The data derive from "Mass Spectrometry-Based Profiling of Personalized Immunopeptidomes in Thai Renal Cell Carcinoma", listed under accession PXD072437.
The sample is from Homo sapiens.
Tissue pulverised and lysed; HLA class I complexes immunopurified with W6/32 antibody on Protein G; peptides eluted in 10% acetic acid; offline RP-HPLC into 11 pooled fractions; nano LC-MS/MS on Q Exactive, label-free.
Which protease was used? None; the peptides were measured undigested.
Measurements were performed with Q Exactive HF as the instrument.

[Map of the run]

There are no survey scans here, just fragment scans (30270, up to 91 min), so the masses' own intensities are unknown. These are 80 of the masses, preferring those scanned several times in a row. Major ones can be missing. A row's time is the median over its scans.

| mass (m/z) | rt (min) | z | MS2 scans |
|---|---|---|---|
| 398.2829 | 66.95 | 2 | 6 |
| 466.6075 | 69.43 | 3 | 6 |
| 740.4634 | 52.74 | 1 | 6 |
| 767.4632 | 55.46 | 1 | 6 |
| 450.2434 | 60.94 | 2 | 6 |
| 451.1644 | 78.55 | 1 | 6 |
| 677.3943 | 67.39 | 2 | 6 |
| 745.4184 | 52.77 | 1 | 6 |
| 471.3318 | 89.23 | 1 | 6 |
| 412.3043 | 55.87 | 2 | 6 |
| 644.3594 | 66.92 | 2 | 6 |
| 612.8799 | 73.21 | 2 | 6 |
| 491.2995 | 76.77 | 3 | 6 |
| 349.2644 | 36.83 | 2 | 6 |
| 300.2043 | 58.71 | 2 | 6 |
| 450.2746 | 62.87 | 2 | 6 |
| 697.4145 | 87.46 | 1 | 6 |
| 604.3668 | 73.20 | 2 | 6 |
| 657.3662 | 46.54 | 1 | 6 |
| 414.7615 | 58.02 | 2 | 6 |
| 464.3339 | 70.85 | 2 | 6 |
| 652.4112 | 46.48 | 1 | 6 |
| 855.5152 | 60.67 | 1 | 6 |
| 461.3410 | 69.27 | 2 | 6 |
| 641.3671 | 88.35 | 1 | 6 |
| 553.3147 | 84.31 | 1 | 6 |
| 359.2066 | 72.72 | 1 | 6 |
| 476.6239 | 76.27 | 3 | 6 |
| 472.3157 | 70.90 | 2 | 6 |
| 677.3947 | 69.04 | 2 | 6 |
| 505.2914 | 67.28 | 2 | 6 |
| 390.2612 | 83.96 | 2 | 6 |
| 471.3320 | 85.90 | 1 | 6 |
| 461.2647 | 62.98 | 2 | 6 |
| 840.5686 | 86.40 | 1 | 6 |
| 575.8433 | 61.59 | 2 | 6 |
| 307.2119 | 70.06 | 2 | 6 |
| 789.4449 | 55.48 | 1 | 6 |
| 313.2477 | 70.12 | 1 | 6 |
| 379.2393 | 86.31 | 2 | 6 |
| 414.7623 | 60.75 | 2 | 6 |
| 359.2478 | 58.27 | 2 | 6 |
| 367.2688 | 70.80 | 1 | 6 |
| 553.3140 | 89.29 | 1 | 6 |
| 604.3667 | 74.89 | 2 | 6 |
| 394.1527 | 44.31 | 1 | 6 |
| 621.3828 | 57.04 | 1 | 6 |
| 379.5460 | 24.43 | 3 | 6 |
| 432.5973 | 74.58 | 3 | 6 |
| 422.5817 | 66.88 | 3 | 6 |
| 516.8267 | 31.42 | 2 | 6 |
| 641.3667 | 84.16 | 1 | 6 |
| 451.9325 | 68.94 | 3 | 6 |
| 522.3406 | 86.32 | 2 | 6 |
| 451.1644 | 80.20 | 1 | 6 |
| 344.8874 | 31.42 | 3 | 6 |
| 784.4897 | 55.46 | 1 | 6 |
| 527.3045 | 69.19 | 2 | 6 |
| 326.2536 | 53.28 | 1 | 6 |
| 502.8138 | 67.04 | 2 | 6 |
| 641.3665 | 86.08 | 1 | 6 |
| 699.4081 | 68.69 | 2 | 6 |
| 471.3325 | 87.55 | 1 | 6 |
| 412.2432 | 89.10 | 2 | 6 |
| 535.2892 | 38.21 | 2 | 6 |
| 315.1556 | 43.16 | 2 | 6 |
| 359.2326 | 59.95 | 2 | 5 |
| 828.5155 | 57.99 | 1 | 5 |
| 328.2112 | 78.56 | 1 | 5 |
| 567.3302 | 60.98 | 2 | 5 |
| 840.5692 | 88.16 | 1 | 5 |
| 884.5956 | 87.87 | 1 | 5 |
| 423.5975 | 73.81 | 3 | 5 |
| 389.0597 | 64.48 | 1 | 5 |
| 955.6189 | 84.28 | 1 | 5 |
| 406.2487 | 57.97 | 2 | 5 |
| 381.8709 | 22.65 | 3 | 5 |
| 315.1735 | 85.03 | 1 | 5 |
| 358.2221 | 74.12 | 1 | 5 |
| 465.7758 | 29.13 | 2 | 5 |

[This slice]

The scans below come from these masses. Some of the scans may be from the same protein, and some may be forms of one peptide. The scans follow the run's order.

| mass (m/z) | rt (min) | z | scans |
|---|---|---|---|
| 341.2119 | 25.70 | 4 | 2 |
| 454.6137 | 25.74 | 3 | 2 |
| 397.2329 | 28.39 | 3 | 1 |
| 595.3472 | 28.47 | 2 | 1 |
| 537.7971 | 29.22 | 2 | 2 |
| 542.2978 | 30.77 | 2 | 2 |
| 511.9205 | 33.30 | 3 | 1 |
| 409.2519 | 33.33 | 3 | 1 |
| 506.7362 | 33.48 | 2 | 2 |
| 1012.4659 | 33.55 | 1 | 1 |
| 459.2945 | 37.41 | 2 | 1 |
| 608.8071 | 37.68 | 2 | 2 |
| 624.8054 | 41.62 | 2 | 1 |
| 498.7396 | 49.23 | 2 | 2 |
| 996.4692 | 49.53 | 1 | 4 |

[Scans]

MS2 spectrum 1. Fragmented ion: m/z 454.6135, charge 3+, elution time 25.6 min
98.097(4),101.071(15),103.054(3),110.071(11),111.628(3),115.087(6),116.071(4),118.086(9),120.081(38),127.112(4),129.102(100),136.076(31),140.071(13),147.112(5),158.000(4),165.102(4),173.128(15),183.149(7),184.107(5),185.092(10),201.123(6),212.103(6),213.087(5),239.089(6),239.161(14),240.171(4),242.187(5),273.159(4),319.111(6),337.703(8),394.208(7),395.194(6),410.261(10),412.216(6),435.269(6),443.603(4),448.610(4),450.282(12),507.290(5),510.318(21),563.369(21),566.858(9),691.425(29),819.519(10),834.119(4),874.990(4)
Fragment assignments: y1 +K at 147.112; y3 +FR at 450.282; y4 +L at 563.369; y5 +Q at 691.425; y6 +K at 819.519; y6++ at 410.261; y8++ +SL at 510.318; y9++ +L at 566.858; y1-H2O at 129.102; y5-NH3++ at 337.703; b2-H2O at 212.103; b2-NH3 at 213.087; b4-H2O at 412.216; a1 at 101.071; parent-H2O+++ at 448.610; imm(F) at 120.081
Best hit: QTLSLKQLFRK, secure
Source protein: Structural maintenance of chromosomes protein 3 (SMC3, Q9UQE7)

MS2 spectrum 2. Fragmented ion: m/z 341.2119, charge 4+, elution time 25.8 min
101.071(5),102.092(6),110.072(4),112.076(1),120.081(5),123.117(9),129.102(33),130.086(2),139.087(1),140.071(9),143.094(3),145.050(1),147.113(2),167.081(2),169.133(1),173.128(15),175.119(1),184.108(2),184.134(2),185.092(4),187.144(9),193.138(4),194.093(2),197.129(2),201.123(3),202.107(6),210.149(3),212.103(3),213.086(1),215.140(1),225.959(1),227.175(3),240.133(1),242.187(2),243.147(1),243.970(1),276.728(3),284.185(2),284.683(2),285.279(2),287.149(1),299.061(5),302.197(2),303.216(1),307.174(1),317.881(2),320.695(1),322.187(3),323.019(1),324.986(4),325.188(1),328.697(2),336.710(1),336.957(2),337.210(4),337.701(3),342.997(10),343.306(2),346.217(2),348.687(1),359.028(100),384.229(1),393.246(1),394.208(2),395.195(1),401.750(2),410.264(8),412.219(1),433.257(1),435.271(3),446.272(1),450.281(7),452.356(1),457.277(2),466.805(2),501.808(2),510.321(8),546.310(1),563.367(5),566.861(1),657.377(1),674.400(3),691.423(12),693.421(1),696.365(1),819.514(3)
The same neutral mass as scan 1, at another charge and at about the same time. Shared peaks include scan 1's y1, y3, y4, y5, y6, y6++, y8++ and y9++.
Fragment assignments: y1 +K at 147.113; y2 +R at 303.216; y3 +F at 450.281; y4 +L at 563.367; y5 +Q at 691.423; y5++ at 346.217; y6 +K at 819.514; y6++ at 410.264; y7++ +L at 466.805; y8++ +S at 510.321; y9++ +L at 566.861; y1-H2O at 129.102; y1-NH3 at 130.086; y3-NH3 at 433.257; y5-NH3 at 674.400; y5-NH3++ at 337.701; y6-NH3++ at 401.750; y8-NH3++ at 501.808; b2-H2O at 212.103; b2-NH3 at 213.086; b3-H2O at 325.188; b4-H2O at 412.219; a1 at 101.071; parent-H2O++++ at 336.710; parent-NH3++++ at 336.957; int. SLKQ at 457.277; imm(F) at 120.081
Best hit: QTLSLKQLFRK, secure
Source protein: Structural maintenance of chromosomes protein 3 (SMC3, Q9UQE7)

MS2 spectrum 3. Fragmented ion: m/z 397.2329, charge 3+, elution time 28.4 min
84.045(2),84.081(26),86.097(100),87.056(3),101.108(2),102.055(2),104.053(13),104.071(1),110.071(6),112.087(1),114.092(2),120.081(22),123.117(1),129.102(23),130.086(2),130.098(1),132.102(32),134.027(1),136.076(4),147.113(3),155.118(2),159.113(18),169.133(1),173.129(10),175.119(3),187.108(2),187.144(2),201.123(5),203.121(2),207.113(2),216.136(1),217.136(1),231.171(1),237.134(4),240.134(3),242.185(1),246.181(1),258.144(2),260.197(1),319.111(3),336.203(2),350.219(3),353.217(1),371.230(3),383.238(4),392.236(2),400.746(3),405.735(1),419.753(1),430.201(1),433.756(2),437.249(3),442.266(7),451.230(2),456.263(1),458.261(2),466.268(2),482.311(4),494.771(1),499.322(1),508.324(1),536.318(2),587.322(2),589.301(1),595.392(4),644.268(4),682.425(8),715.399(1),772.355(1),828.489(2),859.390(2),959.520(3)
Fragment assignments: y1 +L at 132.102; y2 +V at 231.171; b2 +KE at 258.144; b3 +I at 371.230; b4 +K at 499.322; b6 +ES at 715.399; b7 +L at 828.489; b8 +M at 959.520; y1-H2O at 114.092; y8-NH3++ at 458.261; b2-H2O at 240.134; b3-H2O at 353.217; b7-H2O++ at 405.735; a1 at 101.108; int. SL-CO at 173.129; int. SL at 201.123; int. IK at 242.185; imm(E-H2O) at 84.045; imm(K-NH3) at 84.081; imm(L/I) at 86.097; imm(E) at 102.055; imm(M) at 104.053
Best hit: KEIKESLMVL, secure
Source protein: Nesprin-2 (SYNE2, Q8WXH0)

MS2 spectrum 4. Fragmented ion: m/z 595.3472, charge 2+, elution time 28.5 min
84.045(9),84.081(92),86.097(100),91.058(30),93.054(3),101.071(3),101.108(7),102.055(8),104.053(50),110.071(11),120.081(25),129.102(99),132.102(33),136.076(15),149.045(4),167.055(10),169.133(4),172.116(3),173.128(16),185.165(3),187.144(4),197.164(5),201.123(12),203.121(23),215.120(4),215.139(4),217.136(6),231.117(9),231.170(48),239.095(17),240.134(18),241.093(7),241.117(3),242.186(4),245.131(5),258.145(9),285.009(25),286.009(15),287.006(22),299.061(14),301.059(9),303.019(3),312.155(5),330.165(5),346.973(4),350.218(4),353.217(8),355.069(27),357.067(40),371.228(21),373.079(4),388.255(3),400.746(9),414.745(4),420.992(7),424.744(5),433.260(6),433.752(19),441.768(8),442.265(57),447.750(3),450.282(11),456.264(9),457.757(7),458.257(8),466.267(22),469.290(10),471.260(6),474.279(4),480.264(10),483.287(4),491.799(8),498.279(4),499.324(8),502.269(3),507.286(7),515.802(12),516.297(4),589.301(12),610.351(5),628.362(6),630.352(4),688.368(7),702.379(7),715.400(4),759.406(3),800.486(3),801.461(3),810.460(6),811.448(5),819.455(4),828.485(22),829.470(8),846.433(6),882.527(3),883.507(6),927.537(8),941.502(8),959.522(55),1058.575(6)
Same neutral mass as scan 3, at another charge and at about the same time. Recurring here: that scan's b2, b3, b4, b6, b7, b8, y1 and y2.
Fragment assignments: y1 +L at 132.102; y2 +V at 231.170; y7 at 819.455; b2 +KE at 258.145; b3 +I at 371.228; b4 +K at 499.324; b5 +E at 628.362; b6 +S at 715.400; b7 +L at 828.485; b7++ at 414.745; b8 +M at 959.522; b8++ at 480.264; y7-H2O at 801.461; b2-H2O at 240.134; b2-NH3 at 241.117; b3-H2O at 353.217; b5-H2O at 610.351; b7-NH3 at 811.448; b8-H2O at 941.502; b8-H2O++ at 471.260; a1 at 101.108; a7 at 800.486; int. ESL-H2O at 312.155; int. ESL at 330.165; int. IKES at 458.257; imm(E-H2O) at 84.045; imm(K-NH3) at 84.081; imm(L/I) at 86.097; imm(E) at 102.055; imm(M) at 104.053
Best hit: KEIKESLMVL, secure
Source protein: Nesprin-2 (SYNE2, Q8WXH0)

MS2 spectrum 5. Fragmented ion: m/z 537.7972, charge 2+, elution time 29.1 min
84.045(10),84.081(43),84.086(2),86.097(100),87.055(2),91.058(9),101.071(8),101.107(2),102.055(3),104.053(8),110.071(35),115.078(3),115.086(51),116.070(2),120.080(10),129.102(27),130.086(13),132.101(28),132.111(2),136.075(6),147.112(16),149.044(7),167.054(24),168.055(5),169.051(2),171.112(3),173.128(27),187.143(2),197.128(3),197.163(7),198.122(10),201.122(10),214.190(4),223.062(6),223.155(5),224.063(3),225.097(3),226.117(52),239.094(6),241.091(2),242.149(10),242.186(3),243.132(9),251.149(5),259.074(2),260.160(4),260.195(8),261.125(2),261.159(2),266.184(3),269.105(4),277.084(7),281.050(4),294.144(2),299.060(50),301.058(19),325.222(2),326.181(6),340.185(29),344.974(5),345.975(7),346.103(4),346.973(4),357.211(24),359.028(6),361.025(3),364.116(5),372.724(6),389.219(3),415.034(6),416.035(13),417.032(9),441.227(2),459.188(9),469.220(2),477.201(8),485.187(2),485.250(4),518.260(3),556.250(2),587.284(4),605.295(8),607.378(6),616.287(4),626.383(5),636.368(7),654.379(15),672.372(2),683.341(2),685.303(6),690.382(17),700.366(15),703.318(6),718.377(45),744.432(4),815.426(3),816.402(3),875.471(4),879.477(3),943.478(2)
Fragment assignments: y1 +I at 132.101; y2 +Q at 260.160; y3 +P at 357.211; b2 +KI at 242.186; b3 +M(ox) at 389.219; b4 +E at 518.260; b5 +S at 605.295; b6 +L at 718.377; b7 +P at 815.426; b8 +Q at 943.478; y2-H2O at 242.149; y2-NH3 at 243.132; y3-NH3 at 340.185; b3-CH4SO at 325.222; b5-H2O at 587.284; b5-H2O++ at 294.144; b6-CH4SO at 654.379; b6-H2O at 700.366; a1 at 101.107; a2 at 214.190; a6 at 690.382; int. M(ox)ES-H2O at 346.103; int. M(ox)ES at 364.116; int. IM(ox)ES at 477.201; imm(E-H2O) at 84.045; imm(K-NH3) at 84.081; imm(L/I) at 86.097; imm(Q) at 101.071; imm(E) at 102.055; imm(M) at 104.053
Best hit: KIM(ox)ESLPQI, secure
Source protein: Nesprin-2 (SYNE2, Q8WXH0)

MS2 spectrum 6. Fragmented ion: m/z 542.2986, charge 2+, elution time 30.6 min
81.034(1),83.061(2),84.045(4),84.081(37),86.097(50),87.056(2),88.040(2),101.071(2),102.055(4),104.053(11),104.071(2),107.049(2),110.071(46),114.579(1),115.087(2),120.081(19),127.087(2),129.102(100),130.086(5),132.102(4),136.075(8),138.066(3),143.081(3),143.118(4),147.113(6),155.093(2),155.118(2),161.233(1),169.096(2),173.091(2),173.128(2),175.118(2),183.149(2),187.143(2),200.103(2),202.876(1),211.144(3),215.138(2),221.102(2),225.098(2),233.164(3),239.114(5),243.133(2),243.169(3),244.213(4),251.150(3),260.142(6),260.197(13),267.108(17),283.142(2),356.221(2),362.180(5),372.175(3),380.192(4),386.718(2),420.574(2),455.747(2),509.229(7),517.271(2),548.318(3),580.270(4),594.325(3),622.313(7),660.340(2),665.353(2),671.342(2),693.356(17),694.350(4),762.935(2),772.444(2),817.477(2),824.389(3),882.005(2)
Fragment assignments: y1 +L at 132.102; y2 +K at 260.197; y7 at 817.477; b2 +HE at 267.108; b3 +I at 380.192; b4 +E at 509.229; b5 +L at 622.313; b6 +A at 693.356; b7 +M at 824.389; y2-NH3 at 243.169; b3-H2O at 362.180; a2 at 239.114; a5 at 594.325; int. EIE at 372.175; imm(E-H2O) at 84.045; imm(K-NH3) at 84.081; imm(L/I) at 86.097; imm(E) at 102.055; imm(M) at 104.053; imm(H) at 110.071
Best hit: HEIELAMKL, secure
Source protein: RUN and FYVE domain-containing protein 2 (RUFY2, Q8WXA3)

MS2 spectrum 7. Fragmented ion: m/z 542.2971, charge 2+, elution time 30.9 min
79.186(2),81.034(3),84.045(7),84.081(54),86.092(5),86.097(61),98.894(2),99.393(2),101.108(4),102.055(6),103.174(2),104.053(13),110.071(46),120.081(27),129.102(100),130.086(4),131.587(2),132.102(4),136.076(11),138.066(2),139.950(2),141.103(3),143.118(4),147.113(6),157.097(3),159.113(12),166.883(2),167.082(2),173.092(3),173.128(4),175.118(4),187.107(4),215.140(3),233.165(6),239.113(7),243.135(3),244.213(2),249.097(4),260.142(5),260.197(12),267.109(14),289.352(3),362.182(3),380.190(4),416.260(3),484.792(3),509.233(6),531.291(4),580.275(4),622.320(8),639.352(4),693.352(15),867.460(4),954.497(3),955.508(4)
The same precursor as scan 6 and at about the same time. Recurring here: scan 6's b2, b3, b4, b5, b6, y1 and y2.
Fragment assignments: y1 +L at 132.102; y2 +K at 260.197; b2 +HE at 267.109; b3 +I at 380.190; b4 +E at 509.233; b5 +L at 622.320; b6 +A at 693.352; b2-H2O at 249.097; b3-H2O at 362.182; a2 at 239.113; imm(E-H2O) at 84.045; imm(K-NH3) at 84.081; imm(L/I) at 86.097; imm(K) at 101.108; imm(E) at 102.055; imm(M) at 104.053; imm(H) at 110.071
Best hit: HEIELAMKL, secure
Source protein: RUN and FYVE domain-containing protein 2 (RUFY2, Q8WXA3)

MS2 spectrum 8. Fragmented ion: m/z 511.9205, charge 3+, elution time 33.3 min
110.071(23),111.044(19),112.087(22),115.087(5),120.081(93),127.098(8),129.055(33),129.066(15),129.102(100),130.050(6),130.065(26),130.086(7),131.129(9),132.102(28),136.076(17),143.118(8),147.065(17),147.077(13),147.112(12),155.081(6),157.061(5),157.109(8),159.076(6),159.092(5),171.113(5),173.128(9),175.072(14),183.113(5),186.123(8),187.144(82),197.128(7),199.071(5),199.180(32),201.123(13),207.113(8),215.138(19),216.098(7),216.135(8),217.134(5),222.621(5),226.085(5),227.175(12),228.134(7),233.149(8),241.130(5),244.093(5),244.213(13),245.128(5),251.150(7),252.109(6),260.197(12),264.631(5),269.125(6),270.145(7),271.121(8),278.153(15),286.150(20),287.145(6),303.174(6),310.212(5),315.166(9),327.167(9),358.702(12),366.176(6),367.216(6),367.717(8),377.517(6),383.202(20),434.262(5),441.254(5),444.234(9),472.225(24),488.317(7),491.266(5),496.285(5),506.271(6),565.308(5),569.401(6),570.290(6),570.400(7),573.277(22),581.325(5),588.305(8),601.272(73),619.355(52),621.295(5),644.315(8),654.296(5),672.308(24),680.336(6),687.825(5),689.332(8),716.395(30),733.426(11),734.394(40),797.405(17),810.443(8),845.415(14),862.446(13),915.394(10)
Fragment assignments: y1 +L at 132.102; y2 +T at 233.149; y4 +RV at 488.317; y5 +M at 619.355; y6 +D at 734.394; y7 +Q at 862.446; y11++ at 689.332; b2 +RE at 286.150; b3 +W at 472.225; b4 +E at 601.272; b5 +A at 672.308; b7 +QD at 915.394; y2-H2O at 215.138; y7-NH3 at 845.415; b2-NH3 at 269.125; b5-H2O at 654.296; a3 at 444.234; a4 at 573.277; a5 at 644.315; imm(R-NH3) at 112.087; imm(W) at 159.092
Best hit: REWEAQDMRVTL, secure
Source protein: T-cell leukemia translocation-altered gene protein (TCTA, P57738)

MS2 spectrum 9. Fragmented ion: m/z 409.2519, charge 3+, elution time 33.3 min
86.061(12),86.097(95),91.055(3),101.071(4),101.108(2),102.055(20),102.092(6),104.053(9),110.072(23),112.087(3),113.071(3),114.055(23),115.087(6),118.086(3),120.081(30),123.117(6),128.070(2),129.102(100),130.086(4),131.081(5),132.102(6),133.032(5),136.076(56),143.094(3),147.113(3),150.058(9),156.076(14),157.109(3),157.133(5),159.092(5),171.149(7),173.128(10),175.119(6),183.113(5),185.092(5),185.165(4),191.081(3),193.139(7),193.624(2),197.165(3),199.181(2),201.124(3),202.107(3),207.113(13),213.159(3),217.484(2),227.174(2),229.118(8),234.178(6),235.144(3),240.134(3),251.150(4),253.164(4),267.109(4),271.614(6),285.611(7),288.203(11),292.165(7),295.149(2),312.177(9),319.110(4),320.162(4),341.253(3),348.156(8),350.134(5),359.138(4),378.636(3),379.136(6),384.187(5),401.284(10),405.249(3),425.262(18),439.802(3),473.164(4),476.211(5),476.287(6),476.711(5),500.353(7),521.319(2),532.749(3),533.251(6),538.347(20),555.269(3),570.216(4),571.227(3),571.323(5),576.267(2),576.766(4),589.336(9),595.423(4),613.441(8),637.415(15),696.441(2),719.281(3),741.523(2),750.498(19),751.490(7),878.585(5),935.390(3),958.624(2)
Fragment assignments: y1 +H at 156.076; y2 +R at 312.177; y3 +I at 425.262; y4 +L at 538.347; y5 +V at 637.415; y6 +L at 750.498; y7++ +K at 439.802; b1 +(ac)-A at 114.055; b2 +A at 185.092; b3 +Y at 348.156; b5 +KL at 589.336; y2-NH3 at 295.149; y4-NH3 at 521.319; b5-H2O at 571.323; a1 at 86.061; a3 at 320.162; int. LV-CO at 185.165; int. LI-CO at 199.181; int. LV at 213.159; int. LI at 227.174; int. YK at 292.165; int. KLV at 341.253; int. YKL at 405.249; int. AYKL at 476.287; imm(L/I) at 86.097; imm(K) at 101.108; imm(H) at 110.072; imm(R-NH3) at 112.087; imm(Y) at 136.076
Best hit: (ac)-AAYKLVLIRH, secure
Source protein: Phosphoglycerate mutase 1 (PGAM1, P18669) (or a close relative)

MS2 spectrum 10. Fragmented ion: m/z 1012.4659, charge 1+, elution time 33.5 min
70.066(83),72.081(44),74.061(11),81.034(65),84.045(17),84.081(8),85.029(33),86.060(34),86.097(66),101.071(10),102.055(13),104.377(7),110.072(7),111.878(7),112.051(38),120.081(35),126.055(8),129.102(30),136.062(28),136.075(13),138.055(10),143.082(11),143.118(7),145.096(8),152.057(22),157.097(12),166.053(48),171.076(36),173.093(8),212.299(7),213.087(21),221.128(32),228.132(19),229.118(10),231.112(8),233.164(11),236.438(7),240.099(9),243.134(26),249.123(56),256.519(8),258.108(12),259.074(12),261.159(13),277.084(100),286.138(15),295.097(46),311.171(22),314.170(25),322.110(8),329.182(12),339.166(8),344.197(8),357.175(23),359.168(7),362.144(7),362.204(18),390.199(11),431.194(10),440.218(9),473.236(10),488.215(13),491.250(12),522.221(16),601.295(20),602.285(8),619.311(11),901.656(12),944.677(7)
Fragment assignments: y1 +M(ox) at 166.053; y2 +E at 295.097; y5 +AGV at 522.221; b2 +TF at 249.123; b3 +L at 362.204; b4 +E at 491.250; b6 +AG at 619.311; y2-H2O at 277.084; b4-H2O at 473.236; b6-H2O at 601.295; a1 at 74.061; a2 at 221.128; int. AGV at 228.132; int. EAG-H2O at 240.099; int. EAG at 258.108; int. GVE at 286.138; int. LEA at 314.170; int. EAGV at 357.175; int. FLE at 390.199; imm(V) at 72.081; imm(E-H2O) at 84.045; imm(L/I) at 86.097; imm(E) at 102.055; imm(F) at 120.081
Best hit: TFLEAGVEM(ox), secure
Source protein: Talin-1 (TLN1, Q9Y490)

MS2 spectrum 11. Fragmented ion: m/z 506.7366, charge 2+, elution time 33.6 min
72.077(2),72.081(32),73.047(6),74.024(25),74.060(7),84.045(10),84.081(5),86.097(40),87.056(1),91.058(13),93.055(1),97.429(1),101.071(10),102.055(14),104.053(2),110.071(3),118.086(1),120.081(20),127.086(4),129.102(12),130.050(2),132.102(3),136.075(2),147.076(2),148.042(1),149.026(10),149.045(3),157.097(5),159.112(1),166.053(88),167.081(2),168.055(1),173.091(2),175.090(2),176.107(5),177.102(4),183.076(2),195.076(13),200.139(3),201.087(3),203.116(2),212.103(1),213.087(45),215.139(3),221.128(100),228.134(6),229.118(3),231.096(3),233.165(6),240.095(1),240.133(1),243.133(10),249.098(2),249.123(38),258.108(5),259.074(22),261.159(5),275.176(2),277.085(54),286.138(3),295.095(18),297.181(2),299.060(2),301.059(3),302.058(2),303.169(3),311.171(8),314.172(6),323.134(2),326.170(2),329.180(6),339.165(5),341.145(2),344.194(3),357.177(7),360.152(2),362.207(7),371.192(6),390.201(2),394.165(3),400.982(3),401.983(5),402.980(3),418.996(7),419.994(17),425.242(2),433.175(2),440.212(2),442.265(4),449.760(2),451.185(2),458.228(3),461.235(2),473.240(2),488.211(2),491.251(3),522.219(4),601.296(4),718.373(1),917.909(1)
Same neutral mass as scan 10, in a different charge state and at about the same time. The peaks in common include that scan's b2, b3, b4, y1, y2 and y5.
Fragment assignments: y1 +M(ox) at 166.053; y2 +E at 295.095; y3 +V at 394.165; y4 +G at 451.185; y5 +A at 522.219; b2 +TF at 249.123; b3 +L at 362.207; b4 +E at 491.251; b7 +AGV at 718.373; y1-H2O at 148.042; y2-CH4SO at 231.096; y2-H2O at 277.085; y4-H2O at 433.175; b3-H2O at 344.194; b4-H2O at 473.240; b6-H2O at 601.296; a1 at 74.060; a2 at 221.128; int. GV-CO at 129.102; int. GV at 157.097; int. EA-CO at 173.091; int. EA-H2O at 183.076; int. EA at 201.087; int. LE-CO at 215.139; int. AGV at 228.134; int. VE at 229.118; int. FL-CO at 233.165; int. EAG-H2O at 240.095; int. LE at 243.133; int. EAG at 258.108; int. FL at 261.159; int. GVE at 286.138; int. LEA at 314.172; int. EAGV at 357.177; int. LEAG at 371.192; int. FLE at 390.201; int. FLEA at 461.235; imm(V) at 72.081; imm(E-H2O) at 84.045; imm(L/I) at 86.097; imm(E) at 102.055; imm(M) at 104.053; imm(F) at 120.081
Best hit: TFLEAGVEM(ox), secure
Source protein: Talin-1 (TLN1, Q9Y490)

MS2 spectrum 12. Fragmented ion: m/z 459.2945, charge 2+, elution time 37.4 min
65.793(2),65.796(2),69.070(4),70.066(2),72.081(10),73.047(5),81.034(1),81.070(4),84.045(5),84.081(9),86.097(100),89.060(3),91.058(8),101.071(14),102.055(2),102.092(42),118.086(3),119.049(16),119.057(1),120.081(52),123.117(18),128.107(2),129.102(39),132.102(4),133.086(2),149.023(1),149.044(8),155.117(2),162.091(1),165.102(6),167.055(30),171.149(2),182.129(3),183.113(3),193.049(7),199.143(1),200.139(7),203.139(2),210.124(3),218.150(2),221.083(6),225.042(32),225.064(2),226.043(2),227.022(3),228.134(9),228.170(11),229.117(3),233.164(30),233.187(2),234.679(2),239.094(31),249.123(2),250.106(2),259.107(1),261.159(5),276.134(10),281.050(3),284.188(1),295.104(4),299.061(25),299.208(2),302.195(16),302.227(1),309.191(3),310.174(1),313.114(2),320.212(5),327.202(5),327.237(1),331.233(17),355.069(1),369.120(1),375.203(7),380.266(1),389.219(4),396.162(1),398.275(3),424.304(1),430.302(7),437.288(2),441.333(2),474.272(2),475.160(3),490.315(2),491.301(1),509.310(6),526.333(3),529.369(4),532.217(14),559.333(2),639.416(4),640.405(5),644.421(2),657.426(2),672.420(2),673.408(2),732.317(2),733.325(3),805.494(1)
Fragment assignments: y1 +L at 132.102; y2 +A at 203.139; y3 +K at 331.233; y4 +V at 430.302; y5 +V at 529.369; y6 +Q at 657.426; b2 +IF at 261.159; b3 +Q at 389.219; y6-NH3 at 640.405; a2 at 233.164; int. VKA at 299.208; int. QVV at 327.202; int. VVK at 327.237; int. FQV at 375.203; int. VVKA at 398.275; int. FQVV at 474.272; imm(V) at 72.081; imm(Q-NH3) at 84.045; imm(K-NH3) at 84.081; imm(L/I) at 86.097; imm(Q) at 101.071; imm(F) at 120.081
Best hit: IFQVVKAL, secure
Source protein: Receptor-type tyrosine-protein phosphatase C (PTPRC, P08575)

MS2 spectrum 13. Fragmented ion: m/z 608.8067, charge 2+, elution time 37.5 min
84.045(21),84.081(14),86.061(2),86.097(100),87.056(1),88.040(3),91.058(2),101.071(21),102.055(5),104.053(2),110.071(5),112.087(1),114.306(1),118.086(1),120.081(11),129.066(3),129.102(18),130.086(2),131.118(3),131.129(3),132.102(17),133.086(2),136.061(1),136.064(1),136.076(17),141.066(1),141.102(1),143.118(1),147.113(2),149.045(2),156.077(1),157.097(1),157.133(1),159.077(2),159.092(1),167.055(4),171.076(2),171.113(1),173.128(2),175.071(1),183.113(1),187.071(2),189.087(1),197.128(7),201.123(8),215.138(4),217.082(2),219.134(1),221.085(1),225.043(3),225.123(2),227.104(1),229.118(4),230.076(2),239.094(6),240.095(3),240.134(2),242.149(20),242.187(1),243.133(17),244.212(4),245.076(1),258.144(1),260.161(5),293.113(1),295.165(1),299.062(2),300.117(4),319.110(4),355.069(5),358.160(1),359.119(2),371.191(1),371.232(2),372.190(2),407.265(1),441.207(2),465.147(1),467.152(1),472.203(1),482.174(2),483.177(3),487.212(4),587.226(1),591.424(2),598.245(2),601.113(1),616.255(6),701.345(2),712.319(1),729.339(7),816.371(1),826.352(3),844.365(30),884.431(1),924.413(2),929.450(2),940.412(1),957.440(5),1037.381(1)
Fragment assignments: y1 +L at 132.102; y2 +Q at 260.161; b2 +KE at 258.144; b3 +N at 372.190; b4 +D at 487.212; b5 +E at 616.255; b6 +L at 729.339; b7 +D at 844.365; b8 +I at 957.440; y2-H2O at 242.149; y2-NH3 at 243.133; b2-H2O at 240.134; b5-H2O at 598.245; b5-NH3++ at 300.117; b6-NH3 at 712.319; b7-H2O at 826.352; b8-NH3 at 940.412; a6 at 701.345; a7 at 816.371; a8 at 929.450; int. LD-CO at 201.123; int. DE-CO at 217.082; int. LD at 229.118; int. ND at 230.076; int. DE at 245.076; int. DEL at 358.160; int. END at 359.119; int. NDEL at 472.203; imm(E-H2O) at 84.045; imm(K-NH3) at 84.081; imm(L/I) at 86.097; imm(N) at 87.056; imm(D) at 88.040; imm(Q) at 101.071; imm(E) at 102.055
Best hit: KENDELDIQL, secure
Source protein: Protein diaphanous homolog 2 (DIAPH2, O60879)

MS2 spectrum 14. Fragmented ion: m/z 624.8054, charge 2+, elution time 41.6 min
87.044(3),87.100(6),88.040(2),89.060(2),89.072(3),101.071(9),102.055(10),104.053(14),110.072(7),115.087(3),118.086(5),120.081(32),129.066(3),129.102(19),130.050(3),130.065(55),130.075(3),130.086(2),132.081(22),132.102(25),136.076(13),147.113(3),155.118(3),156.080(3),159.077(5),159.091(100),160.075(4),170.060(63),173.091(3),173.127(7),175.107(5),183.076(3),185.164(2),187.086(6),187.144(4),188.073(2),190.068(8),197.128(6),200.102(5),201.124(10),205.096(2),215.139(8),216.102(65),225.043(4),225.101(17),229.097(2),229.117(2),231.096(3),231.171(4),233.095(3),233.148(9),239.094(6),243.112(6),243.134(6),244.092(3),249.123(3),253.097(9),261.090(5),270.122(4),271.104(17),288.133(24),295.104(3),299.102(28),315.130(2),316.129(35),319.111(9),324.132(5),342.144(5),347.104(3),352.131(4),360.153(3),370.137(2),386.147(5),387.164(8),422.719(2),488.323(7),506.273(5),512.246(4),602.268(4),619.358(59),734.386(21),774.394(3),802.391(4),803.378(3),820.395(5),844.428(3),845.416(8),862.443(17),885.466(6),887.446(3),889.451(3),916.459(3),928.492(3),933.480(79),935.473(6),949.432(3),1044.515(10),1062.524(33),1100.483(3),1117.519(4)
Compared with scan 8, the neutral mass is about 285.14 Da lighter. The peaks in common include scan 8's y1, y2, y4, y5, y6 and y7. Moved by the same mass: scan 8's b4 to 316.129 (b2 here), b5 to 387.164 (b3 here).
Fragment assignments: y1 +L at 132.102; y2 +T at 233.148; y4 +RV at 488.323; y5 +M at 619.358; y6 +D at 734.386; y7 +Q at 862.443; y8 +A at 933.480; y9 +E at 1062.524; b2 +WE at 316.129; b3 +A at 387.164; y2-H2O at 215.139; y7-H2O at 844.428; y7-NH3 at 845.416; y7-H2O++ at 422.719; y8-NH3 at 916.459; y9-H2O at 1044.515; b9-NH3 at 1100.483; a2 at 288.133; int. VT-CO at 173.127; int. AQ at 200.102; int. VT at 201.124; int. QD at 244.092; int. AQD at 315.130; imm(D) at 88.040; imm(Q) at 101.071; imm(E) at 102.055; imm(M) at 104.053; imm(W) at 159.091
Best hit: WEAQDMRVTL, secure
Source protein: T-cell leukemia translocation-altered gene protein (TCTA, P57738)

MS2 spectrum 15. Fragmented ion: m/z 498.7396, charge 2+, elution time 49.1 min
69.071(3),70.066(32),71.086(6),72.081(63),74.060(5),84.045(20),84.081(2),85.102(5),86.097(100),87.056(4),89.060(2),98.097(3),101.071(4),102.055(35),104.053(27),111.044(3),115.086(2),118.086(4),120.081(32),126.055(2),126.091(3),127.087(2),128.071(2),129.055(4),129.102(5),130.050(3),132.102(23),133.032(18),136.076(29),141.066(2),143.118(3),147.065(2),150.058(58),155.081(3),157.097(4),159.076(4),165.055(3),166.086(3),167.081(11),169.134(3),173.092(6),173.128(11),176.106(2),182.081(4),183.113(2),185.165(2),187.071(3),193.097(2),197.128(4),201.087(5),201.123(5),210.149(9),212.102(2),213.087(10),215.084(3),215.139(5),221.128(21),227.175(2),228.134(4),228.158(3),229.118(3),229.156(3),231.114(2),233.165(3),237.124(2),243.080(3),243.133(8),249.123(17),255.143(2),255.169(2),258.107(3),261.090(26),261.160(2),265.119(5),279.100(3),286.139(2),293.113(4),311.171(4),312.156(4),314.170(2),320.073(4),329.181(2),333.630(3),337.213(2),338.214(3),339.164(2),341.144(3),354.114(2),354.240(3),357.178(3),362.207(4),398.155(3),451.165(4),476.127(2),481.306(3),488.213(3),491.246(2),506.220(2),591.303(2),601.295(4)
Relative to scan 10, the neutral mass is about 15.99 Da lighter. The peaks in common include that scan's b2, b3 and b4. Moved by the same mass: scan 10's y1 to 150.058, y2 to 279.100.
Fragment assignments: y1 +M at 150.058; y2 +E at 279.100; b2 +TF at 249.123; b3 +L at 362.207; b4 +E at 491.246; y2-H2O at 261.090; y5-H2O at 488.213; b2-H2O at 231.114; b6-H2O at 601.295; a1 at 74.060; a2 at 221.128; int. GV-CO at 129.102; int. GV at 157.097; int. EA-CO at 173.092; int. EA at 201.087; int. VE-CO at 201.123; int. LE-CO at 215.139; int. AGV at 228.134; int. VE at 229.118; int. FL-CO at 233.165; int. LE at 243.133; int. EAG at 258.107; int. FL at 261.160; int. GVE at 286.139; int. LEA at 314.170; int. EAGV at 357.178; imm(V) at 72.081; imm(E-H2O) at 84.045; imm(L/I) at 86.097; imm(E) at 102.055; imm(M) at 104.053; imm(F) at 120.081
Best hit: TFLEAGVEM, probable
Source protein: Talin-1 (TLN1, Q9Y490)

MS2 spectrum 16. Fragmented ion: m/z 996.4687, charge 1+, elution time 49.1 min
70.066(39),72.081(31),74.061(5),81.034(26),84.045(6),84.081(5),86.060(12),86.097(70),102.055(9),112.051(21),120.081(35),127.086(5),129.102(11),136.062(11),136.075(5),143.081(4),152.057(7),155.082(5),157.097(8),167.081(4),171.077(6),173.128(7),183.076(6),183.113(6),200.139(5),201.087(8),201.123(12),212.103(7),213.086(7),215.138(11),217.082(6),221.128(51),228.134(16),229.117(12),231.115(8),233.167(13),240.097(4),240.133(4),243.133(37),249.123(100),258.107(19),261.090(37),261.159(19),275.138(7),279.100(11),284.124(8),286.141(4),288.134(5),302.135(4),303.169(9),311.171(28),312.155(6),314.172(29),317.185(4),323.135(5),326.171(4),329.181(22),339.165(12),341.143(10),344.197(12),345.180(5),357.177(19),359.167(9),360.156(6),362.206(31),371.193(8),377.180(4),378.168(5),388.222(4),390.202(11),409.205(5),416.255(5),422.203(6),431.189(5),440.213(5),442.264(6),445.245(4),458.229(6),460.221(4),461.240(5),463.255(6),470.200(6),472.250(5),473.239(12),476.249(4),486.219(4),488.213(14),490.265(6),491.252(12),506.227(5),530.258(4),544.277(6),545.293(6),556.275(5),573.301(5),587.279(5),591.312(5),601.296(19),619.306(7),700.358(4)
Same neutral mass as scan 15, in a different charge state and at about the same time. Shared peaks include scan 15's b2, b3, b4 and y2.
Fragment assignments: y2 +EM at 279.100; y3 +V at 378.168; y5 +AG at 506.227; b2 +TF at 249.123; b3 +L at 362.206; b4 +E at 491.252; b6 +AG at 619.306; y2-H2O at 261.090; y3-H2O at 360.156; y5-H2O at 488.213; b4-H2O at 473.239; b5-H2O at 544.277; b6-H2O at 601.296; b7-H2O at 700.358; a1 at 74.061; a2 at 221.128; a4 at 463.255; a6 at 591.312; int. AGV at 228.134; int. EAG-H2O at 240.097; int. EAG at 258.107; int. GVE at 286.141; int. LEA at 314.172; int. EAGV at 357.177; int. LEAG at 371.193; int. FLE at 390.202; int. FLEA at 461.240; imm(V) at 72.081; imm(E-H2O) at 84.045; imm(L/I) at 86.097; imm(E) at 102.055; imm(F) at 120.081
Best hit: TFLEAGVEM, secure
Source protein: Talin-1 (TLN1, Q9Y490)

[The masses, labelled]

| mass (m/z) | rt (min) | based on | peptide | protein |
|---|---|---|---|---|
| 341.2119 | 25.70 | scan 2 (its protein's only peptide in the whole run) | QTLSLKQLFRK | SMC3 (rests on one peptide) |
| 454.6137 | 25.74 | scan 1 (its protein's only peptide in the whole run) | QTLSLKQLFRK | SMC3 (rests on one peptide) |
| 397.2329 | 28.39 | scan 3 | KEIKESLMVL | SYNE2 |
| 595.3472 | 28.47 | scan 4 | KEIKESLMVL | SYNE2 |
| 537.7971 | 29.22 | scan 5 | KIM(ox)ESLPQI | SYNE2 |
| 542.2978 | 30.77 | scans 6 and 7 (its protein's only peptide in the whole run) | HEIELAMKL | RUFY2 (rests on one peptide) |
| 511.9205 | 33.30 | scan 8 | REWEAQDMRVTL | TCTA |
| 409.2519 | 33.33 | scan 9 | (ac)-AAYKLVLIRH | PGAM1 (or a close relative) |
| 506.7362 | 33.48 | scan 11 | TFLEAGVEM(ox) | TLN1 |
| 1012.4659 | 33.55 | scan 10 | TFLEAGVEM(ox) | TLN1 |
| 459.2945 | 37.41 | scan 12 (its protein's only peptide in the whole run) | IFQVVKAL | PTPRC (rests on one peptide) |
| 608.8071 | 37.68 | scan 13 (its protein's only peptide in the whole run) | KENDELDIQL | DIAPH2 (rests on one peptide) |
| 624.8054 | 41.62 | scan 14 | WEAQDMRVTL | TCTA |
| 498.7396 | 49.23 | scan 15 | TFLEAGVEM | TLN1 |
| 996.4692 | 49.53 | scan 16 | TFLEAGVEM | TLN1 |

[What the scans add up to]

- Scans 3, 4 and 5: 2 peptides of Nesprin-2 (SYNE2, Q8WXH0). These scans cover residues 2058-2067 and 3877-3885 of its 6885 residues.
- Scans 8 and 14: 2 peptides of T-cell leukemia translocation-altered gene protein (TCTA, P57738). These scans cover residues 27-38 of its 103 residues.